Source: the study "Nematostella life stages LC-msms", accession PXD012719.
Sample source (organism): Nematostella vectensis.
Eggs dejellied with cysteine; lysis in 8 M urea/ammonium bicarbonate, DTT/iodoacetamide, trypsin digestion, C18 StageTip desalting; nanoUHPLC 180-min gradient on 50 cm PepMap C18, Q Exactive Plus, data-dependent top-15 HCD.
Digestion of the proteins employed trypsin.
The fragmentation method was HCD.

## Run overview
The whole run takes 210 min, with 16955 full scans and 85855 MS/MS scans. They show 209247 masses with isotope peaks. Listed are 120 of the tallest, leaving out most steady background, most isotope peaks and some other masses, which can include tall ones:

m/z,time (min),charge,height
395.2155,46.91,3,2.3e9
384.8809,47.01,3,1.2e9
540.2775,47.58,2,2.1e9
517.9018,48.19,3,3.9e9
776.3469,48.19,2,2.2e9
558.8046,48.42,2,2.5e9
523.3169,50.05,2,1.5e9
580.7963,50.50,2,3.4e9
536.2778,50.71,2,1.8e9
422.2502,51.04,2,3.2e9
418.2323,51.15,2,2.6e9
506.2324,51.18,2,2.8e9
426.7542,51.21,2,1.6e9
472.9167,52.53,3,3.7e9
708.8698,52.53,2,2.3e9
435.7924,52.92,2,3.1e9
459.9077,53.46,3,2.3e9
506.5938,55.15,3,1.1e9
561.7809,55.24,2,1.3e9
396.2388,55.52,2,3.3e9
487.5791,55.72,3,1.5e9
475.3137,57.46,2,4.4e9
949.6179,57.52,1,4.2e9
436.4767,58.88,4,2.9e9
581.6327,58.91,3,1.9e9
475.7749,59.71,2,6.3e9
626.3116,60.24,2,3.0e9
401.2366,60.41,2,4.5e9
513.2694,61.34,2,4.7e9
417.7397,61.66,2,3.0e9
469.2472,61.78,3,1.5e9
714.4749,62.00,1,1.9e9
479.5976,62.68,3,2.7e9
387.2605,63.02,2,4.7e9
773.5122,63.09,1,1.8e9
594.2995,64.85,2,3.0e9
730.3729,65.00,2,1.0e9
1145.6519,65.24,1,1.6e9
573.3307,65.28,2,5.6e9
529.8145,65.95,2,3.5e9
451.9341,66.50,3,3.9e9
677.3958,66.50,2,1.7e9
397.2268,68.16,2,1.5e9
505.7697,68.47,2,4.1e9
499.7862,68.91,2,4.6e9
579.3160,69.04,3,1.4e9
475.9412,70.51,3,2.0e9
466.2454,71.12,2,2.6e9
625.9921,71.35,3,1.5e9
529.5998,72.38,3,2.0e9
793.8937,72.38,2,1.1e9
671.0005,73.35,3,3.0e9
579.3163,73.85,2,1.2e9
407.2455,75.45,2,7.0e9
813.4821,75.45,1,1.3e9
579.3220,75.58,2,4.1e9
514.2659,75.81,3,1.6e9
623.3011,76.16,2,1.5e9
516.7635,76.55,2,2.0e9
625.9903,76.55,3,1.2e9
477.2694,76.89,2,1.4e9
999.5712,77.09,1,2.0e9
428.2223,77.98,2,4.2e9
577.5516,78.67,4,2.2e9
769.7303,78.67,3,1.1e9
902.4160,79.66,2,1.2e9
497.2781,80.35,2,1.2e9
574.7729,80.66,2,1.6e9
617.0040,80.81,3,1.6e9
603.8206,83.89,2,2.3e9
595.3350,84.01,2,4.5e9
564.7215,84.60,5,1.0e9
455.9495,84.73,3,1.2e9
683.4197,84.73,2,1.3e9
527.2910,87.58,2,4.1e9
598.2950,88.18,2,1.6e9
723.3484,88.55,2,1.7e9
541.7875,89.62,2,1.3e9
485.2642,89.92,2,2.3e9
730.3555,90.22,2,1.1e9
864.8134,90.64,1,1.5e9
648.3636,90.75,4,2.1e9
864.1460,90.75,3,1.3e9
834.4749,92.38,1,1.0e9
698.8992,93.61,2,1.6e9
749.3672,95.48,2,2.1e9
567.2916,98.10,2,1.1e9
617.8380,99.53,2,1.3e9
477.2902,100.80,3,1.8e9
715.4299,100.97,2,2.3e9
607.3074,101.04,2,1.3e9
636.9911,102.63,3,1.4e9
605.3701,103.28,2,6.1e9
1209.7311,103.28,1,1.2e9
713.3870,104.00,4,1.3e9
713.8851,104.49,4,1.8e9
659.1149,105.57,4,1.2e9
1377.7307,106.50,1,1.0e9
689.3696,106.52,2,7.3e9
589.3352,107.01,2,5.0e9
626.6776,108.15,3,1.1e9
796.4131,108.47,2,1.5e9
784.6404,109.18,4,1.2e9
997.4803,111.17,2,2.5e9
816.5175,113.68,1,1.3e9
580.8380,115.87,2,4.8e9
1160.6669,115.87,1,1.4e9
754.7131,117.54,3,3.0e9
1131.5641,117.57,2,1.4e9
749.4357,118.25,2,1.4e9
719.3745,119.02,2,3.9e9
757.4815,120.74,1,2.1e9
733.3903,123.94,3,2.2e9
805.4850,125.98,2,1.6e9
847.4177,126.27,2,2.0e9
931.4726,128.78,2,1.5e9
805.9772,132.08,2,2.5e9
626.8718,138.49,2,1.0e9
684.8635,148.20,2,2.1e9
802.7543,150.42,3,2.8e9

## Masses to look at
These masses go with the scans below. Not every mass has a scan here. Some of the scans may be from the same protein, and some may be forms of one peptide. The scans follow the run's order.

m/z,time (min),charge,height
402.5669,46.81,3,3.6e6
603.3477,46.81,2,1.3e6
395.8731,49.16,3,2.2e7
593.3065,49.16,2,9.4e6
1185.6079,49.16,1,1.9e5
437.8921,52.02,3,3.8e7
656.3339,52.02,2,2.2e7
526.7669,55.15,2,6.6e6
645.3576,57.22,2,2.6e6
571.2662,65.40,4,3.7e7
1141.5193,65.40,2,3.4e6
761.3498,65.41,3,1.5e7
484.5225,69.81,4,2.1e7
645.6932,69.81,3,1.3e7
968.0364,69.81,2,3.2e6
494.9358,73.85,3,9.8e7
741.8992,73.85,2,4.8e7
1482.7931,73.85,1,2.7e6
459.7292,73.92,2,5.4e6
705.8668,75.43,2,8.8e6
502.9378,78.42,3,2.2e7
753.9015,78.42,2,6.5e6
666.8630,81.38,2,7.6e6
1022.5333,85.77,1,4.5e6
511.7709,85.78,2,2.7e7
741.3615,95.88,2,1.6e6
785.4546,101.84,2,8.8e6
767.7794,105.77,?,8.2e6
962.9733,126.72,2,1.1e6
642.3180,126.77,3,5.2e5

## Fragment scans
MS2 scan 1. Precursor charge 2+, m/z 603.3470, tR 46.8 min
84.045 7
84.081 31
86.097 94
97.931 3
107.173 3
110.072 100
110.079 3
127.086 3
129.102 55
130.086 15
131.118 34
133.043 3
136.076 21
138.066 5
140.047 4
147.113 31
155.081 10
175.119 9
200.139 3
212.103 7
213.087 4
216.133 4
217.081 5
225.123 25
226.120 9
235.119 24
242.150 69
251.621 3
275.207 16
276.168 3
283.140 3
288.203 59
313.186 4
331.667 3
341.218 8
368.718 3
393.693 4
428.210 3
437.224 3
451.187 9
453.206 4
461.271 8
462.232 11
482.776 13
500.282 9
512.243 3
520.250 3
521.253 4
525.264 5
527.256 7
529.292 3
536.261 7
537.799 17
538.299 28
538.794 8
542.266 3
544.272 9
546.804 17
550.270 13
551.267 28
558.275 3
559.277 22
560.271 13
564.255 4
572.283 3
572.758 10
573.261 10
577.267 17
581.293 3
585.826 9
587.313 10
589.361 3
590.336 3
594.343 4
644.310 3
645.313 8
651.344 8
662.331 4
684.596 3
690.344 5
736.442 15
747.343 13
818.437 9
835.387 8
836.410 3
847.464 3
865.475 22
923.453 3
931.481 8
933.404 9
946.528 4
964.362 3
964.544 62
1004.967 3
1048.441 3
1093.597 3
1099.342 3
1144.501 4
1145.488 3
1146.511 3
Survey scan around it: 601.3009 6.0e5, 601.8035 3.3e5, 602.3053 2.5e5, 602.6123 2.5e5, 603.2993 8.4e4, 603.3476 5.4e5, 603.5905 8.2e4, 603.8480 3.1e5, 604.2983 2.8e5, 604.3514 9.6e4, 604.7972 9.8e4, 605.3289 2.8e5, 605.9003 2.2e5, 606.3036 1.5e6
Peak annotations: y1 = 147.113 | y2 = 275.207 | y4 = 461.271 | y5 = 589.361 | y6^2 = 368.718 | y7 = 865.475 | y8 = 964.544 | y8^2 = 482.776 | y9^2 = 546.804 | b2 = 242.150 | b3 = 341.218 | b8 = 931.481 | y1-H2O = 129.102 | y1-NH3 = 130.086 | y7-H2O = 847.464 | y8-H2O = 946.528 | y9-H2O^2 = 537.799 | b2-NH3 = 225.123 | precursor-H2O^2 = 594.343 | int(EFKG) = 462.232 | Imm-E-H2O = 84.045 | Imm-K-NH3 = 84.081 | Imm-L/I = 86.097
Potential peptides:
* IQVEFKGEKK (confident)
From: Uncharacterized protein (NEMVEDRAFT_v1g189485, A7SG65)

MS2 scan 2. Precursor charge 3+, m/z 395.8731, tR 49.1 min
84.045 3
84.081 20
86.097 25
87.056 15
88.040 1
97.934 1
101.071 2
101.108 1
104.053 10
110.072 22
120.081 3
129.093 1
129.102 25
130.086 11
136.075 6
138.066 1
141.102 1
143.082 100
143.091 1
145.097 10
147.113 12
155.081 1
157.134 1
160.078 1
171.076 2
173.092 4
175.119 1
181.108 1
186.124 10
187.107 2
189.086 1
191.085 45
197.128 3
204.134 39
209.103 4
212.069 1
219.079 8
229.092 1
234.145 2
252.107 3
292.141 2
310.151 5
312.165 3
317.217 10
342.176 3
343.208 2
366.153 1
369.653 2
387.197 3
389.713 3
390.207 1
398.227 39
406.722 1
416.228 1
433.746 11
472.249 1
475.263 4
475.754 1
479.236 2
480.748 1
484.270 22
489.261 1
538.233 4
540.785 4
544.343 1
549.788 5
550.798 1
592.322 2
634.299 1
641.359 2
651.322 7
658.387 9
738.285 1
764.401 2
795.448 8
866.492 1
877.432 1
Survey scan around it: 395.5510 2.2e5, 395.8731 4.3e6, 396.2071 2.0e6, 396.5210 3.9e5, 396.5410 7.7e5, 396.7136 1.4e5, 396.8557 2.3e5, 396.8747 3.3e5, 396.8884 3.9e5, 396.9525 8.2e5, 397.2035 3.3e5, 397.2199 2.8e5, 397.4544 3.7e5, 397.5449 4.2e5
Peak annotations: y1 = 147.113 | y2 = 204.134 | y3 = 317.217 | y5 = 544.343 | y6 = 658.387 | y7 = 795.448 | y7^2 = 398.227 | y8 = 866.492 | y8^2 = 433.746 | y9^2 = 484.270 | y10^2 = 549.788 | b2 = 219.079 | y1-H2O = 129.102 | y1-NH3 = 130.086 | y2-H2O = 186.124 | y2-NH3 = 187.107 | y6-NH3 = 641.359 | y7-NH3^2 = 389.713 | y9-H2O^2 = 475.263 | y9-NH3^2 = 475.754 | y10-H2O^2 = 540.785 | b7-H2O^2 = 369.653 | a2 = 191.085 | int(TA-CO) = 145.097 | int(TA-H2O) = 155.081 | int(TA) = 173.092 | int(AH-CO) = 181.108 | int(AH) = 209.103 | int(NN) = 229.092 | int(HN) = 252.107 | int(TAH-H2O) = 292.141 | int(TAH) = 310.151 | int(NNL) = 342.176 | int(HNN) = 366.153 | int(HNNL) = 479.236 | Imm-K-NH3 = 84.081 | Imm-L/I = 86.097 | Imm-N = 87.056 | Imm-K = 101.108 | Imm-M = 104.053 | Imm-H = 110.072
Potential peptides:
* SMTAHNNLLGK (confident)
From: Uncharacterized protein (NEMVEDRAFT_v1g189485, A7SG65)

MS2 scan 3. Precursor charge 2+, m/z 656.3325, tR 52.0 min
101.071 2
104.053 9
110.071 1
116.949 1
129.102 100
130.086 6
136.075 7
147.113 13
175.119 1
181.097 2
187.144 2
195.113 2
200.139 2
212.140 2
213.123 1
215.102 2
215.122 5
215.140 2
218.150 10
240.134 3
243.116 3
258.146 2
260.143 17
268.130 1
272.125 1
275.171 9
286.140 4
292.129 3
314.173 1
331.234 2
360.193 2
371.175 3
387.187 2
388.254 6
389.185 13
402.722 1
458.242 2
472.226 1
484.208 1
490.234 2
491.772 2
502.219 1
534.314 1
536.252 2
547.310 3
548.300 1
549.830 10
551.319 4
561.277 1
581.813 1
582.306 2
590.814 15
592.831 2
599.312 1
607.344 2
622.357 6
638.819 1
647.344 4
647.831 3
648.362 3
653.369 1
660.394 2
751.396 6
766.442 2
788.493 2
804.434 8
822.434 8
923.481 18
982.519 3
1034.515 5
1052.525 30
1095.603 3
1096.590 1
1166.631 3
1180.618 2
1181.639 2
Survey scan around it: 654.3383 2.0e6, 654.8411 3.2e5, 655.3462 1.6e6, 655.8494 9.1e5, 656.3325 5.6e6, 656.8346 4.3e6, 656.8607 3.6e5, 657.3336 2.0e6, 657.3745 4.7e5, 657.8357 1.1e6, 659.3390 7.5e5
Peak annotations: y1 = 147.113 | y2 = 218.150 | y3 = 275.171 | y4 = 388.254 | y5 = 551.319 | y6 = 622.357 | y7 = 751.396 | y8 = 822.434 | y9 = 923.481 | y10 = 1052.525 | y11 = 1180.618 | y11^2 = 590.814 | b2 = 260.143 | b3 = 389.185 | b4 = 490.234 | y1-H2O = 129.102 | y1-NH3 = 130.086 | y2-H2O = 200.139 | y3-NH3 = 258.146 | y10-H2O = 1034.515 | y11-H2O^2 = 581.813 | y11-NH3^2 = 582.306 | b2-NH3 = 243.116 | b3-H2O = 371.175 | b4-H2O = 472.226 | int(AEA) = 272.125 | Imm-M = 104.053 | Imm-Y = 136.075
Potential peptides:
* MKETAEAYLGAK (confident)
From: Uncharacterized protein (NEMVEDRAFT_v1g189485, A7SG65)

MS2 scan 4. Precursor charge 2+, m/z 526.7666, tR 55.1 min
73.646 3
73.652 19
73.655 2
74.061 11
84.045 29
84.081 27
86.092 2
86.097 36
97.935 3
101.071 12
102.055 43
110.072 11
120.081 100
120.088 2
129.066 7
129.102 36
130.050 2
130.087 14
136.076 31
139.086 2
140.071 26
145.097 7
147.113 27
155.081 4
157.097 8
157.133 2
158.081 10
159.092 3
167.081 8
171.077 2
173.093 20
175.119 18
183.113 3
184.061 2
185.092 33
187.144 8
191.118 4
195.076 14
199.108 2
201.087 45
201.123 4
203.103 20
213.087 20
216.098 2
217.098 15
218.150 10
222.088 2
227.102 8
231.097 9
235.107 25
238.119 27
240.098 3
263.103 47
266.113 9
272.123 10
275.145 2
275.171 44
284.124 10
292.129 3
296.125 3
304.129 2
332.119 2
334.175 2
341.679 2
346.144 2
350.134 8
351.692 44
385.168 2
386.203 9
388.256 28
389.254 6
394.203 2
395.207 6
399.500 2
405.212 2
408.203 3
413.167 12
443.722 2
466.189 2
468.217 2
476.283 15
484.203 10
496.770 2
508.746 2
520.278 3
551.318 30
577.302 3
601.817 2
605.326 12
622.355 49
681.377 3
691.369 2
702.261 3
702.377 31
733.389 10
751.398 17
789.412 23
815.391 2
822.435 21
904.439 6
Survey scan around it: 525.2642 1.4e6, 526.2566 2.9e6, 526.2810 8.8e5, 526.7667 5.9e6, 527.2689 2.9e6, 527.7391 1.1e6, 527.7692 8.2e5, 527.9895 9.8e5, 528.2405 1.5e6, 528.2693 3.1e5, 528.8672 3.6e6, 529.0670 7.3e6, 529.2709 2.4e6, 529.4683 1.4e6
Relative to scan 3, this peptide measures about 259.13 Da lighter. Recurring here: scan 3's y1, y2, y3, y4, y5, y6, y7 and y8. Moved by the same mass: that scan's b4 to 231.097 (b2 here).
Peak annotations: y1 = 147.113 | y2 = 218.150 | y3 = 275.171 | y4 = 388.256 | y5 = 551.318 | y6 = 622.355 | y7 = 751.398 | y8 = 822.435 | b2 = 231.097 | y1-H2O = 129.102 | y1-NH3 = 130.087 | y2-NH3 = 201.123 | y6-NH3 = 605.326 | y7-H2O = 733.389 | b2-H2O = 213.087 | b3-H2O = 284.124 | b4-H2O = 413.167 | b5-H2O = 484.203 | a1 = 102.055 | a2 = 203.103 | int(AEA) = 272.123 | int(YLG) = 334.175 | int(AYLG) = 405.212 | Imm-T = 74.061 | Imm-E-H2O = 84.045 | Imm-K-NH3 = 84.081 | Imm-L/I = 86.097 | Imm-Y = 136.076
Potential peptides:
* ETAEAYLGAK (confident)
From: Uncharacterized protein (NEMVEDRAFT_v1g189485, A7SG65)

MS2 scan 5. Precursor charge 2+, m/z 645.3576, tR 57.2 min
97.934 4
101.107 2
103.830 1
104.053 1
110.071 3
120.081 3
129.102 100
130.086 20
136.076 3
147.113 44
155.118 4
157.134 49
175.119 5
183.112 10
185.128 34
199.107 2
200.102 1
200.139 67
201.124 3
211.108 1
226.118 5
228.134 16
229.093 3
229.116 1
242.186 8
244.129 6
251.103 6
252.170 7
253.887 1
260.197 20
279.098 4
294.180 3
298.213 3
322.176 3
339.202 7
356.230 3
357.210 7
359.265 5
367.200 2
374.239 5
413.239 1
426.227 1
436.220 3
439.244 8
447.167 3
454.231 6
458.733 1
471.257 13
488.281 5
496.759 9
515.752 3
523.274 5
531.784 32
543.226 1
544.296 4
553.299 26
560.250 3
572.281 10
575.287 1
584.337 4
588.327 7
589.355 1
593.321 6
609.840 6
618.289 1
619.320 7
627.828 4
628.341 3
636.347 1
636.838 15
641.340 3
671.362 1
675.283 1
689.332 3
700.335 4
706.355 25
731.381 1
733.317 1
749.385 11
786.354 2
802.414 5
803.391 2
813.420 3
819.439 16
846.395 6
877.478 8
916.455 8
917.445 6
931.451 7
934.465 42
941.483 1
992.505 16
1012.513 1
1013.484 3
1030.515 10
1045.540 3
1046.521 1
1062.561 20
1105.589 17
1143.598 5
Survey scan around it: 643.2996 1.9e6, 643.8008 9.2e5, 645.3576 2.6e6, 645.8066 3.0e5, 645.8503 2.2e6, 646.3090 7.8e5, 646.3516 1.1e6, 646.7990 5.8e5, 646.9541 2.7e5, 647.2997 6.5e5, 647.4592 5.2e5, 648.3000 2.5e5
Peak annotations: y1 = 147.113 | y2 = 260.197 | y3 = 359.265 | y5 = 589.355 | y6 = 749.385 | y7 = 877.478 | y7^2 = 439.244 | y8 = 992.505 | y8^2 = 496.759 | y9 = 1105.589 | y9^2 = 553.299 | y10^2 = 609.840 | b2 = 185.128 | b3 = 298.213 | b4 = 413.239 | b7 = 802.414 | b8 = 931.451 | b9 = 1030.515 | b10 = 1143.598 | y1-H2O = 129.102 | y1-NH3 = 130.086 | y2-H2O = 242.186 | y6-H2O = 731.381 | y9-H2O^2 = 544.296 | b9-H2O = 1012.513 | a2 = 157.134 | precursor-H2O^2 = 636.347 | int(LDK) = 357.210 | Imm-K = 101.107
Potential peptides:
* AILDKC(cam)TEVLK (confident)
From: Uncharacterized protein (NEMVEDRAFT_v1g189485, A7SG65)

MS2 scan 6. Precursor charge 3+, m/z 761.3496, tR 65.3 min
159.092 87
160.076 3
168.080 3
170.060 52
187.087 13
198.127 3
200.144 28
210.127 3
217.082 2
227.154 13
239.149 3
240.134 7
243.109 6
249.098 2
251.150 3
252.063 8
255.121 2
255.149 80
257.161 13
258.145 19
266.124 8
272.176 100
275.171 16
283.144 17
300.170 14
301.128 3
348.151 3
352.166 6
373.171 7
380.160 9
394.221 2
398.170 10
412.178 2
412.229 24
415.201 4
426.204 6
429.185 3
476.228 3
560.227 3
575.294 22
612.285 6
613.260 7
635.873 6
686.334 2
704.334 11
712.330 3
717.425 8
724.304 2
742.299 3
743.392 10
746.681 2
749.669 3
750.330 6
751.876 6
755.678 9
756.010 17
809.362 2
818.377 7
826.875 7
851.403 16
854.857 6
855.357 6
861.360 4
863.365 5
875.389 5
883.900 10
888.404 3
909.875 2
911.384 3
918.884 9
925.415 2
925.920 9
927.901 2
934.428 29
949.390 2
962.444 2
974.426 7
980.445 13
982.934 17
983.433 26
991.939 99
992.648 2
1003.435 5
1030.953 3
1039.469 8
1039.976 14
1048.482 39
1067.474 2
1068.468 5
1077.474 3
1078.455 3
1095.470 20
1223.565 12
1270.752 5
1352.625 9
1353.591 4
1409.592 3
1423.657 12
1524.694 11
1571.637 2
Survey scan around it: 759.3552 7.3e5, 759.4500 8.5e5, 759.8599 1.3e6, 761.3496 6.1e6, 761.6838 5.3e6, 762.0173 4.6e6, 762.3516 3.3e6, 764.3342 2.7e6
Peak annotations: y2 = 275.171 | y3 = 412.229 | y4 = 575.294 | y5 = 704.334 | y6 = 851.403 | y6^2 = 426.204 | y7 = 980.445 | y8 = 1095.470 | y9 = 1223.565 | y9^2 = 612.285 | y11 = 1423.657 | y11^2 = 712.330 | y12 = 1524.694 | y13^2 = 826.875 | y14^2 = 883.900 | y15^2 = 934.428 | y16^2 = 991.939 | y17^2 = 1048.482 | b2 = 300.170 | b3 = 415.201 | b17^2 = 1068.468 | y2-H2O = 257.161 | y2-NH3 = 258.145 | y3-H2O = 394.221 | y7-H2O = 962.444 | y8-H2O = 1077.474 | y8-NH3 = 1078.455 | y14-NH3^2 = 875.389 | y15-H2O^2 = 925.415 | y15-NH3^2 = 925.920 | y16-H2O^2 = 982.934 | y16-NH3^2 = 983.433 | y17-H2O^2 = 1039.469 | y17-NH3^2 = 1039.976 | b5-NH3 = 613.260 | a2 = 272.176 | precursor-NH3^3 = 755.678 | int(DT) = 217.082 | int(NQ) = 243.109 | int(HQ) = 266.124 | int(YH) = 301.128 | int(EKD) = 373.171 | int(YHQ) = 429.185 | Imm-W = 159.092 | precursor-NH3^3+i = 756.010
Potential peptides:
* WLDTNQTAEKDEFEYHQK (confident)
From: Uncharacterized protein (NEMVEDRAFT_v1g189485, A7SG65)

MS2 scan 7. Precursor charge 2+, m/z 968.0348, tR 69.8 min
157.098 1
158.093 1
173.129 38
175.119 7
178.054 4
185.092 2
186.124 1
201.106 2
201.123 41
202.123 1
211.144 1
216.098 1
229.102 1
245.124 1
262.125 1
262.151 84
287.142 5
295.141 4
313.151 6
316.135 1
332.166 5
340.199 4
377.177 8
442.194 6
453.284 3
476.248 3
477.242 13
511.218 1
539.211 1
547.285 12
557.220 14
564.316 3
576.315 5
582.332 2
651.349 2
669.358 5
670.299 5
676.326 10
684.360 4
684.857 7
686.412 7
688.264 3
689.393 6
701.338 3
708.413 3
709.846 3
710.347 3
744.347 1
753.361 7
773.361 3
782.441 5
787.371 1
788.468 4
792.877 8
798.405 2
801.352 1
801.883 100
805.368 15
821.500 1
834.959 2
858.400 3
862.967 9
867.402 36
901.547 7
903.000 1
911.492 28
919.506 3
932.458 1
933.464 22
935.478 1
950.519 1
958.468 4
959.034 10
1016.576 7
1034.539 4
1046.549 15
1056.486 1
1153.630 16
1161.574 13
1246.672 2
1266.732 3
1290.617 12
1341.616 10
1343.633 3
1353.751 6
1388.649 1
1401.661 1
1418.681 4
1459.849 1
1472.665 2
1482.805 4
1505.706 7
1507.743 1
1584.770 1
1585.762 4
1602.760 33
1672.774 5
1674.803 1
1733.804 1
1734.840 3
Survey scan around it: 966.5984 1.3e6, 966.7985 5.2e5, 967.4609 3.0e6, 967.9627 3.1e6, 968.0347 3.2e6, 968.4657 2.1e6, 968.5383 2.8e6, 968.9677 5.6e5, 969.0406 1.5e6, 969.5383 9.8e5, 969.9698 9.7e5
Peak annotations: y1 = 175.119 | y5 = 477.242 | y6 = 576.315 | y7 = 689.393 | y8 = 788.468 | y9 = 901.547 | y10 = 1016.576 | y11 = 1153.630 | y12 = 1266.732 | y13 = 1353.751 | y14 = 1482.805 | y17^2 = 862.967 | y18^2 = 911.492 | b2 = 211.144 | b5 = 453.284 | b6 = 582.332 | b7 = 669.358 | b8 = 782.441 | b9 = 919.506 | b10 = 1034.539 | b12 = 1246.672 | y1-NH3 = 158.093 | b6-H2O = 564.316 | b7-H2O = 651.349 | precursor-H2O^2 = 959.034
Potential peptides:
* IPGGKESIHDIVLVGGSTR (confident)
From: Uncharacterized protein (NEMVEDRAFT_v1g189485, A7SG65)

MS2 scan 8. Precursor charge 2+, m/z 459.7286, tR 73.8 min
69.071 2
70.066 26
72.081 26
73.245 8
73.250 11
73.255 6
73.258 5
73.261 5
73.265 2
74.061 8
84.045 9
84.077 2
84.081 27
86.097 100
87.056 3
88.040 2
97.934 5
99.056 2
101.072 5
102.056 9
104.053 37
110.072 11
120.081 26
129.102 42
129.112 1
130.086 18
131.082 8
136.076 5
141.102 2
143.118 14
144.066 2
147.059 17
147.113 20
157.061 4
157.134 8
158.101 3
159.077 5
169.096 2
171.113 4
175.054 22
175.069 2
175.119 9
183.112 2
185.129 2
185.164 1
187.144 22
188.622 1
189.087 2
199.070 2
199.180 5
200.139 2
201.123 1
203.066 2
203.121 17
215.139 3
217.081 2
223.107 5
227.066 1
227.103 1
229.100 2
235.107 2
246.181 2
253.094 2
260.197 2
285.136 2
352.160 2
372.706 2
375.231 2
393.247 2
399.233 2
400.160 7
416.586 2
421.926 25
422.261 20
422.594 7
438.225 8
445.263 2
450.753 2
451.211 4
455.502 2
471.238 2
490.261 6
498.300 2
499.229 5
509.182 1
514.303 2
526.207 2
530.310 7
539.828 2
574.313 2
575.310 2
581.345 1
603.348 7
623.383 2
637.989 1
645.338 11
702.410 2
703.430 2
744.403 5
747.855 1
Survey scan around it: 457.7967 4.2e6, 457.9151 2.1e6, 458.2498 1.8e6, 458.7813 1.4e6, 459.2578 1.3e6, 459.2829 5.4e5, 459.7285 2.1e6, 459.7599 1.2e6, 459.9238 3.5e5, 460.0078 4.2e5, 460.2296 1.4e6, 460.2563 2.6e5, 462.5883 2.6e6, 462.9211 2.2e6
Peak annotations: y1 = 147.113 | y2 = 246.181 | y3 = 393.247 | y4 = 530.310 | y5 = 645.338 | y6 = 744.403 | y6^2 = 372.706 | b1 = 175.054 | b4 = 526.207 | y1-H2O = 129.102 | y1-NH3 = 130.086 | a1 = 147.059 | precursor-NH3^2 = 451.211 | int(VDH) = 352.160 | int(DHF) = 400.160 | int(VDHF) = 499.229 | Imm-V = 72.081 | Imm-K-NH3 = 84.081 | Imm-D = 88.040 | Imm-M = 104.053 | Imm-H = 110.072 | Imm-F = 120.081
Potential peptides:
* (carb)-MVDHFVK (fairly confident)
From: Uncharacterized protein (NEMVEDRAFT_v1g189485, A7SG65)

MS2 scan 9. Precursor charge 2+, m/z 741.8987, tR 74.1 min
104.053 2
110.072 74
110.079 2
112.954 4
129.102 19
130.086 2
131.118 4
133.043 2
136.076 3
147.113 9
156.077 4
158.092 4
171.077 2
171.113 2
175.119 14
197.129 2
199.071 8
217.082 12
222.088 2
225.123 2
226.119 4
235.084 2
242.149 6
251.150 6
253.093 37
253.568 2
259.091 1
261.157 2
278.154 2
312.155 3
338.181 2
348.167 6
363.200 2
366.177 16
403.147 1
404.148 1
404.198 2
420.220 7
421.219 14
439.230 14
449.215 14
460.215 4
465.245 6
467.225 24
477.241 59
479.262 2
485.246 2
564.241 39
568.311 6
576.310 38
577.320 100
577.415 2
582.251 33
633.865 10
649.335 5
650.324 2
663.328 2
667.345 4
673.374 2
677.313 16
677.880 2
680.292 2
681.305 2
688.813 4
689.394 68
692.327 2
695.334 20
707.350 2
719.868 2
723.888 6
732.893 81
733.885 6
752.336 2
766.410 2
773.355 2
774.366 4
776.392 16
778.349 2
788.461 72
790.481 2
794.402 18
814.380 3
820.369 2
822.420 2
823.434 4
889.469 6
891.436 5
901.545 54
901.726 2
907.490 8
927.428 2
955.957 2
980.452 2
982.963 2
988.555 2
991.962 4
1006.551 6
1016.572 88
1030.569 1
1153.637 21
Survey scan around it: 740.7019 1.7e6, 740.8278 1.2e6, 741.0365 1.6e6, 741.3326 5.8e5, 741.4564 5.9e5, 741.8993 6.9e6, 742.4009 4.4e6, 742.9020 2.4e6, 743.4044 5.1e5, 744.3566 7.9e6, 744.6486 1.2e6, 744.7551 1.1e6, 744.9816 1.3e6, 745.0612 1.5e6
Against scan 7, the neutral mass is about 452.27 Da lighter. Recurring here: that scan's y1, y5, y6, y7, y8, y9, y10 and y11. Shifted by that mass: scan 7's b7 to 217.082 (b2 here), b9 to 467.225 (b4 here), b12 to 794.402 (b7 here).
Peak annotations: y1 = 175.119 | y3 = 363.200 | y4 = 420.220 | y5 = 477.241 | y6 = 576.310 | y7 = 689.394 | y8 = 788.461 | y9 = 901.545 | y10 = 1016.572 | y11 = 1153.637 | y11^2 = 577.320 | y12^2 = 633.865 | b2 = 217.082 | b4 = 467.225 | b5 = 582.251 | b6 = 695.334 | b7 = 794.402 | b8 = 907.490 | b9 = 1006.551 | y1-NH3 = 158.092 | y5-NH3 = 460.215 | y11-H2O^2 = 568.311 | b2-H2O = 199.071 | b3-H2O = 312.155 | b4-H2O = 449.215 | b5-H2O = 564.241 | b7-H2O = 776.392 | b8-H2O = 889.469 | b9-H2O = 988.555 | a4 = 439.230 | a6 = 667.345 | a7 = 766.410 | precursor-H2O^2 = 732.893 | int(IH) = 251.150 | int(HD) = 253.093 | int(SIH) = 338.181 | int(IHD) = 366.177 | int(HDIV) = 465.245 | int(IHDI) = 479.262 | Imm-H = 110.072
Potential peptides:
* ESIHDIVLVGGSTR (confident)
From: Uncharacterized protein (NEMVEDRAFT_v1g189485, A7SG65)

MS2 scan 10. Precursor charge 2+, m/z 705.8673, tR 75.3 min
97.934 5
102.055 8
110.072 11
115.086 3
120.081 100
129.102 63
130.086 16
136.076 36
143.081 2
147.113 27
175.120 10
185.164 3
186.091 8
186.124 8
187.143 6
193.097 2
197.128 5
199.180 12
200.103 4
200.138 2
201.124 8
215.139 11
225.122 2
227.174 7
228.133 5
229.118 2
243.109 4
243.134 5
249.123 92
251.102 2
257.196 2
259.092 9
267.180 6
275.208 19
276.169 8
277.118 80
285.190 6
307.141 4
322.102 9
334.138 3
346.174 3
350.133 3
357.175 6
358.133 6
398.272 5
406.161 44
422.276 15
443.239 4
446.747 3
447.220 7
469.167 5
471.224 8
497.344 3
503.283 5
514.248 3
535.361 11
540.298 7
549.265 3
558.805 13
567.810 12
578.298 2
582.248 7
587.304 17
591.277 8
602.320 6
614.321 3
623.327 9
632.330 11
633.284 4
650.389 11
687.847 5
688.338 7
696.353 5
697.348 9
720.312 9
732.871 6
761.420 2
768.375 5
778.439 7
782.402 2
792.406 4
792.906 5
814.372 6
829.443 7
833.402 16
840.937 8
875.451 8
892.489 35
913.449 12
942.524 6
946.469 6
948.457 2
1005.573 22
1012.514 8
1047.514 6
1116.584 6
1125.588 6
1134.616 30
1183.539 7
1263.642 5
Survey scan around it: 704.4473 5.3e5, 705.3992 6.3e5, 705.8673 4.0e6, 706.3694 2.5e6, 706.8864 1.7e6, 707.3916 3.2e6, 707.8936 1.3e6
Peak annotations: y1 = 147.113 | y2 = 275.208 | y3 = 422.276 | y4 = 535.361 | y5 = 650.389 | y6 = 778.439 | y7 = 892.489 | y7^2 = 446.747 | y8 = 1005.573 | y9 = 1134.616 | y9^2 = 567.810 | y10^2 = 632.330 | b2 = 277.118 | b3 = 406.161 | b5 = 633.284 | y1-H2O = 129.102 | y1-NH3 = 130.086 | y2-H2O = 257.196 | y6-NH3 = 761.420 | y9-H2O^2 = 558.805 | y10-H2O^2 = 623.327 | a2 = 249.123 | precursor-NH3^2 = 697.348 | int(LN-CO) = 200.138 | int(DL-CO) = 201.124 | int(EL-CO) = 215.139 | int(EL-H2O) = 225.122 | int(LN) = 228.133 | int(DL) = 229.118 | int(NQ) = 243.109 | int(EL) = 243.134 | int(EE) = 259.092 | int(FK) = 276.169 | int(ELN) = 357.175 | int(NQD) = 358.133 | Imm-E = 102.055 | Imm-F = 120.081
Potential peptides:
* FEELNQDLFKK (confident)
From: Uncharacterized protein (NEMVEDRAFT_v1g189485, A7SG65)

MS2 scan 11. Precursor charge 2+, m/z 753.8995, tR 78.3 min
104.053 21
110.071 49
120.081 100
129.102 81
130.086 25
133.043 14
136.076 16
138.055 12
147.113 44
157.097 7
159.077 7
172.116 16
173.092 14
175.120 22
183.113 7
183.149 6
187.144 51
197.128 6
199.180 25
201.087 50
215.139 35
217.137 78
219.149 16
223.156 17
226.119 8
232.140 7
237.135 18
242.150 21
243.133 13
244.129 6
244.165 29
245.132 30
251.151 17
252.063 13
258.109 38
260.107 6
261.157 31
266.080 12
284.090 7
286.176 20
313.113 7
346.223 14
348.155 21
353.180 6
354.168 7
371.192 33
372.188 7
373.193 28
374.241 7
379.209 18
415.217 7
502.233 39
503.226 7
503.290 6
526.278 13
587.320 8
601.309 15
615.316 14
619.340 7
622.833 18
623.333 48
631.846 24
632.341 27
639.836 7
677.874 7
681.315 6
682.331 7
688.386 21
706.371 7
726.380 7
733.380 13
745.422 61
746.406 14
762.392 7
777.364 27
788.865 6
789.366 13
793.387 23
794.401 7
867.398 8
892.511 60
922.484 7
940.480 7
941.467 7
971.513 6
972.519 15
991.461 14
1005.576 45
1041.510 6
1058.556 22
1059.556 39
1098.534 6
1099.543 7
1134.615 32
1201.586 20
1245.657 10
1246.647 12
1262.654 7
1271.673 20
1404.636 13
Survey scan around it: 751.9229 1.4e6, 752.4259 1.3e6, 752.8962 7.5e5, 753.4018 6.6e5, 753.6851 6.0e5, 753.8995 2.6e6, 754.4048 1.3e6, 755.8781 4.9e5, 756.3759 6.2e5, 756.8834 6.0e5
Peak annotations: y1 = 147.113 | y2 = 261.157 | y3 = 374.241 | y4 = 503.290 | y7 = 745.422 | y9 = 1005.576 | y10 = 1134.615 | y11^2 = 631.846 | b2 = 245.132 | b3 = 373.193 | b4 = 502.233 | b5 = 615.316 | b6 = 762.392 | b11 = 1246.647 | y1-H2O = 129.102 | y1-NH3 = 130.086 | y2-NH3 = 244.129 | y11-NH3 = 1245.657 | y11-H2O^2 = 622.833 | y11-NH3^2 = 623.333 | a2 = 217.137 | a5 = 587.320 | int(LQE-H2O) = 353.180 | int(LQE) = 371.192 | int(GGKE) = 372.188 | Imm-M = 104.053 | Imm-F = 120.081
Potential peptides:
* MLQELFGGKELNK (confident)
From: Uncharacterized protein (NEMVEDRAFT_v1g189485, A7SG65)

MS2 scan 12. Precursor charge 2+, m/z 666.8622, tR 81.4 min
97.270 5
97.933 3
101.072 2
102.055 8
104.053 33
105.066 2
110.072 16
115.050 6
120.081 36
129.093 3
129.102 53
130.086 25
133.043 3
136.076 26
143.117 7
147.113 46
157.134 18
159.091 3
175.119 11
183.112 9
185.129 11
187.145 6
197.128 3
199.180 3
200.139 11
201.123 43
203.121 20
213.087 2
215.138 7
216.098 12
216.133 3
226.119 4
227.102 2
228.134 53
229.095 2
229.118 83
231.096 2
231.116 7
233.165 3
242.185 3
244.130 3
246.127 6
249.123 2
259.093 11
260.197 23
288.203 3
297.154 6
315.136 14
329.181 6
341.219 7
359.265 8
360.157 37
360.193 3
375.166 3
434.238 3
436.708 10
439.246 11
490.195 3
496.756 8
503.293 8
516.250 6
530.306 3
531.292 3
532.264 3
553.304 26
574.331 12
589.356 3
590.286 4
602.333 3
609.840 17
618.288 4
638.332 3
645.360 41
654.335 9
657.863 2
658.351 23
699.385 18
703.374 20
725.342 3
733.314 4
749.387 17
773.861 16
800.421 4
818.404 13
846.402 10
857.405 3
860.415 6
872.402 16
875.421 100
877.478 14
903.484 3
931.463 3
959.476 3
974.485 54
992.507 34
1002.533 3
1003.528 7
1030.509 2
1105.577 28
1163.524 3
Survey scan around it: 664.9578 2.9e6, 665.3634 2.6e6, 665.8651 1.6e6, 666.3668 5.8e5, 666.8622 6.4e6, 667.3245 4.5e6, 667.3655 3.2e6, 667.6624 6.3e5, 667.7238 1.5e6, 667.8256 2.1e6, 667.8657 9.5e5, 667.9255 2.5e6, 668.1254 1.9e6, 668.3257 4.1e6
Against scan 5, the neutral mass is about 43.01 Da heavier. Shared peaks include scan 5's y5, y6, y7, y7^2, y8, y8^2, y9^2 and y10^2. Moved by the same mass: scan 5's b2 to 228.134, b3 to 341.219.
Peak annotations: y1 = 147.113 | y2 = 260.197 | y3 = 359.265 | y5 = 589.356 | y6 = 749.387 | y7 = 877.478 | y7^2 = 439.246 | y8 = 992.507 | y8^2 = 496.756 | y9^2 = 553.304 | y10^2 = 609.840 | b1 = 115.050 | b2 = 228.134 | b3 = 341.219 | y1-H2O = 129.102 | y1-NH3 = 130.086 | y2-H2O = 242.185 | a2 = 200.139 | precursor-H2O^2 = 657.863 | precursor-NH3^2 = 658.351 | int(C(cam)TEV) = 490.195 | Imm-E = 102.055 | Imm-C(cam) = 133.043
Potential peptides:
* (carb)-AILDKC(cam)TEVLK (fairly confident)
From: Uncharacterized protein (NEMVEDRAFT_v1g189485, A7SG65)

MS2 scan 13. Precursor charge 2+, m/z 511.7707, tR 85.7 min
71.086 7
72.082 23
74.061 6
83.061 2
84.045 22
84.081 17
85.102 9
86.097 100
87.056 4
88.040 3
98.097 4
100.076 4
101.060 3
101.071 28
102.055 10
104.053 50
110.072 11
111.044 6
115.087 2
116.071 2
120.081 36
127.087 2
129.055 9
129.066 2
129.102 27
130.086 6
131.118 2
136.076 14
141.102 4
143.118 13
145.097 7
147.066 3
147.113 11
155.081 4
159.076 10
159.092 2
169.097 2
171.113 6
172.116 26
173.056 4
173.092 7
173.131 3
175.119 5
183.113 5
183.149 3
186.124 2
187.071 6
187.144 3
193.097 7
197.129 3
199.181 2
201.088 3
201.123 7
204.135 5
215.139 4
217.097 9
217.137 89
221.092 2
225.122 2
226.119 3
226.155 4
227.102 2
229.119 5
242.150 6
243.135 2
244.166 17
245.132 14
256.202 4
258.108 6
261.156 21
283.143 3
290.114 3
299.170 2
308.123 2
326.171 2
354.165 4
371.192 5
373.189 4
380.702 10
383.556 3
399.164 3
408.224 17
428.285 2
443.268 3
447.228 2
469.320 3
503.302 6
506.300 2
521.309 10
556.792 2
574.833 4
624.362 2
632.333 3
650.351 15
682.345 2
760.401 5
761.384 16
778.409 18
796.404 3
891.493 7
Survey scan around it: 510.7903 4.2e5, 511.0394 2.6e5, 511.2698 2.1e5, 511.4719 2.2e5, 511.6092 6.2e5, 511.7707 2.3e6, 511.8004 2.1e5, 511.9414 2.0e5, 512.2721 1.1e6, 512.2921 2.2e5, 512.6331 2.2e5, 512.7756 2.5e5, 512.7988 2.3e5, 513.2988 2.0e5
Compared with scan 11, the neutral mass is about 484.26 Da lighter. Recurring here: that scan's b2, b3 and y1. Shifted by that mass: scan 11's y7 to 261.156 (y3 here), y9 to 521.309 (y5 here), y10 to 650.351 (y6 here).
Peak annotations: y1 = 147.113 | y2 = 204.135 | y3 = 261.156 | y4 = 408.224 | y5 = 521.309 | y6 = 650.351 | y7 = 778.409 | y8 = 891.493 | b2 = 245.132 | b3 = 373.189 | y1-H2O = 129.102 | y1-NH3 = 130.086 | y2-H2O = 186.124 | y7-H2O = 760.401 | y7-NH3 = 761.384 | y7-H2O^2 = 380.702 | a2 = 217.137 | int(EL-CO) = 215.139 | int(EL-H2O) = 225.122 | int(LQ) = 242.150 | int(EL) = 243.135 | int(QE) = 258.108 | int(LQE) = 371.192 | Imm-E-H2O = 84.045 | Imm-K-NH3 = 84.081 | Imm-L/I = 86.097 | Imm-Q = 101.071 | Imm-E = 102.055 | Imm-M = 104.053 | Imm-F = 120.081
Potential peptides:
* MLQELFGGK (confident)
From: Uncharacterized protein (NEMVEDRAFT_v1g189485, A7SG65)

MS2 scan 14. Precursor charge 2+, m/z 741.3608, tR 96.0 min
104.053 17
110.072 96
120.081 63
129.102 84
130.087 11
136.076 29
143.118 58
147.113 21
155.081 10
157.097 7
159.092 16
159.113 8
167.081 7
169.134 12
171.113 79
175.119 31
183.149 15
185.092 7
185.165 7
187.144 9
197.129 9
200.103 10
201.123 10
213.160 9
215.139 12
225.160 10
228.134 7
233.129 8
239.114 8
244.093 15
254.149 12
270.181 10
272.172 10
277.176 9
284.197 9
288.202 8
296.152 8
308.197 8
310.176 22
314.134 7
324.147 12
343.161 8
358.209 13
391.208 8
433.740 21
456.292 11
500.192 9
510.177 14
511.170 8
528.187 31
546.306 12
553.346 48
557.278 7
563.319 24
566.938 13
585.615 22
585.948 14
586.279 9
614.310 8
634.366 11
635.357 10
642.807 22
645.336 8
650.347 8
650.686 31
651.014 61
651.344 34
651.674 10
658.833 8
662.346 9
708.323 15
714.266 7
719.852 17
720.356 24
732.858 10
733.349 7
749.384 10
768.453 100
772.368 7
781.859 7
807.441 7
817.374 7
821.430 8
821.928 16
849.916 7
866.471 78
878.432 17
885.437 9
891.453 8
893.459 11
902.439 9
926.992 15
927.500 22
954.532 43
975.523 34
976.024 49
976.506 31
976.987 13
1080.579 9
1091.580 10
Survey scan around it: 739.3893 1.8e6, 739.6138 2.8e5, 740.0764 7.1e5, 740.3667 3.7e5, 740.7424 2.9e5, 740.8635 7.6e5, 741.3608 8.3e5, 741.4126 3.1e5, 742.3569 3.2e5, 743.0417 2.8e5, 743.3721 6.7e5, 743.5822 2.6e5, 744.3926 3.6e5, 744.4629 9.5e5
Peak annotations: y1 = 175.119 | y2 = 288.202 | y6 = 768.453 | y7 = 954.532 | y8 = 1091.580 | y8^2 = 546.306 | y10^2 = 662.346 | b4 = 528.187 | b5 = 714.266 | b4-H2O = 510.177 | a4 = 500.192 | Imm-M = 104.053 | Imm-H = 110.072 | Imm-F = 120.081 | Imm-W = 159.092
Potential peptides:
* (carb)-DMTHWPFHVIR (tentative)
From: Uncharacterized protein (NEMVEDRAFT_v1g189485, A7SG65), if the peptide is right

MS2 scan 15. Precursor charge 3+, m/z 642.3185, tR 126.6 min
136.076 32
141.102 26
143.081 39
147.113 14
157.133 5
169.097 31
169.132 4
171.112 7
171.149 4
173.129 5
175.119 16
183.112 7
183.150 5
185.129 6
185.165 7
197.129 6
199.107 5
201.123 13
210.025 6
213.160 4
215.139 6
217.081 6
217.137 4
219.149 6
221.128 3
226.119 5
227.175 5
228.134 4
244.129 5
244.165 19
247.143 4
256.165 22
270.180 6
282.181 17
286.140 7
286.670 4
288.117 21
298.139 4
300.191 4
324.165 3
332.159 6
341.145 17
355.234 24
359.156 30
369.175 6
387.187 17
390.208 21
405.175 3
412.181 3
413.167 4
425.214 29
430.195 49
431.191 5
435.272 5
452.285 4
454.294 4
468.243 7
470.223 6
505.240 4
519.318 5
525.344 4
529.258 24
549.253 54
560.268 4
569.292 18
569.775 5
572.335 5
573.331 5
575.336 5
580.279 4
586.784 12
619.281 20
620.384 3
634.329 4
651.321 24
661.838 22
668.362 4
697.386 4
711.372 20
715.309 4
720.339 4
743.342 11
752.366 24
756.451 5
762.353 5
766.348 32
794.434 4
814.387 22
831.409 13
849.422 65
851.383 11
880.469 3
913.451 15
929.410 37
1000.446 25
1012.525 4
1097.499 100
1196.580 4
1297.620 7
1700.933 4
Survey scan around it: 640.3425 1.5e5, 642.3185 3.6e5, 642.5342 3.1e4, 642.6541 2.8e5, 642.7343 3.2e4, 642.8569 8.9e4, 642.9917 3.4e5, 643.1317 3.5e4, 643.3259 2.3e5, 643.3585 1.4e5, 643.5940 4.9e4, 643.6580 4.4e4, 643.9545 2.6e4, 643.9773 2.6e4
Peak annotations: y1 = 175.119 | y3 = 390.208 | y4 = 505.240 | y5 = 619.281 | y6 = 766.348 | y7 = 929.410 | y8 = 1000.446 | y9 = 1097.499 | y9^2 = 549.253 | y10 = 1196.580 | y11 = 1297.620 | b1 = 143.081 | b2 = 244.129 | b3 = 359.156 | b4 = 430.195 | b5 = 529.258 | b2-H2O = 226.119 | b3-H2O = 341.145 | b4-H2O = 412.181 | b7-H2O = 711.372 | int(PA-CO) = 141.102 | int(PA) = 169.097 | int(VP-CO) = 169.132 | int(AV) = 171.112 | int(VT-CO) = 173.129 | int(VT-H2O) = 183.112 | int(VP) = 197.129 | int(VT) = 201.123 | int(TD) = 217.081 | int(AVV) = 270.180 | int(VVT-H2O) = 282.181 | int(DAV) = 286.140 | int(TDA) = 288.117 | int(VVT) = 300.191 | int(PAY) = 332.159 | int(TDAV) = 387.187 | Imm-Y = 136.076
Potential peptides:
* (carb)-VTDAVVTVPAYFNDSQR (fairly confident)
From: Uncharacterized protein (NEMVEDRAFT_v1g189485, A7SG65)

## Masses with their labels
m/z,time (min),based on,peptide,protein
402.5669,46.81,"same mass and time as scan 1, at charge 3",IQVEFKGEKK,Uncharacterized protein (A7SG65)
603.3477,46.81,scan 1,IQVEFKGEKK,Uncharacterized protein (A7SG65)
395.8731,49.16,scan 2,SMTAHNNLLGK,Uncharacterized protein (A7SG65)
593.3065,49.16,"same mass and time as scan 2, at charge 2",SMTAHNNLLGK,Uncharacterized protein (A7SG65)
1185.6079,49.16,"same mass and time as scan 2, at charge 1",SMTAHNNLLGK,Uncharacterized protein (A7SG65)
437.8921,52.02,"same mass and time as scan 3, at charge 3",MKETAEAYLGAK,Uncharacterized protein (A7SG65)
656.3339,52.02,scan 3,MKETAEAYLGAK,Uncharacterized protein (A7SG65)
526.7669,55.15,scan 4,ETAEAYLGAK,Uncharacterized protein (A7SG65)
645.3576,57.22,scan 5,AILDKC(cam)TEVLK,Uncharacterized protein (A7SG65)
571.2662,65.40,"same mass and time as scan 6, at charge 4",WLDTNQTAEKDEFEYHQK,Uncharacterized protein (A7SG65)
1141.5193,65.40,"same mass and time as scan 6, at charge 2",WLDTNQTAEKDEFEYHQK,Uncharacterized protein (A7SG65)
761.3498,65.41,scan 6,WLDTNQTAEKDEFEYHQK,Uncharacterized protein (A7SG65)
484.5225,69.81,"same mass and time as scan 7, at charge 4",IPGGKESIHDIVLVGGSTR,Uncharacterized protein (A7SG65)
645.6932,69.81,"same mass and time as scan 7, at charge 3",IPGGKESIHDIVLVGGSTR,Uncharacterized protein (A7SG65)
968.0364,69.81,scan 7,IPGGKESIHDIVLVGGSTR,Uncharacterized protein (A7SG65)
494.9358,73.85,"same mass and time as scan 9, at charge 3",ESIHDIVLVGGSTR,Uncharacterized protein (A7SG65)
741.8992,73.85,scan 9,ESIHDIVLVGGSTR,Uncharacterized protein (A7SG65)
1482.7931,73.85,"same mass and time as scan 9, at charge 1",ESIHDIVLVGGSTR,Uncharacterized protein (A7SG65)
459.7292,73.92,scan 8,(carb)-MVDHFVK,Uncharacterized protein (A7SG65)
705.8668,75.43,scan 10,FEELNQDLFKK,Uncharacterized protein (A7SG65)
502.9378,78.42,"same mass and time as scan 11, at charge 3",MLQELFGGKELNK,Uncharacterized protein (A7SG65)
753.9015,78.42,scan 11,MLQELFGGKELNK,Uncharacterized protein (A7SG65)
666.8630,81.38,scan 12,(carb)-AILDKC(cam)TEVLK,Uncharacterized protein (A7SG65)
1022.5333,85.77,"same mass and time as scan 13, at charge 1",MLQELFGGK,Uncharacterized protein (A7SG65)
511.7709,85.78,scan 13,MLQELFGGK,Uncharacterized protein (A7SG65)
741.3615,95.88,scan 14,(carb)-DMTHWPFHVIR (only a guess),"Uncharacterized protein (A7SG65), if the peptide is right"
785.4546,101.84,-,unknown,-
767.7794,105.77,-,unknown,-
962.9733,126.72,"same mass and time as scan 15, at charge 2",(carb)-VTDAVVTVPAYFNDSQR,Uncharacterized protein (A7SG65)
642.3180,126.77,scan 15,(carb)-VTDAVVTVPAYFNDSQR,Uncharacterized protein (A7SG65)

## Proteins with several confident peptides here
- Scans 1, 2, 3, 4, 5, 6, 7, 8, 9, 10, 11, 12, 13 and 15: 13 peptides of Uncharacterized protein (NEMVEDRAFT_v1g189485, A7SG65). These scans cover residues 103-112, 127-155, 237-243, 302-312, 326-344, 351-363, 450-460 and 571-599 of its 655 residues. Scan 14 may belong here too.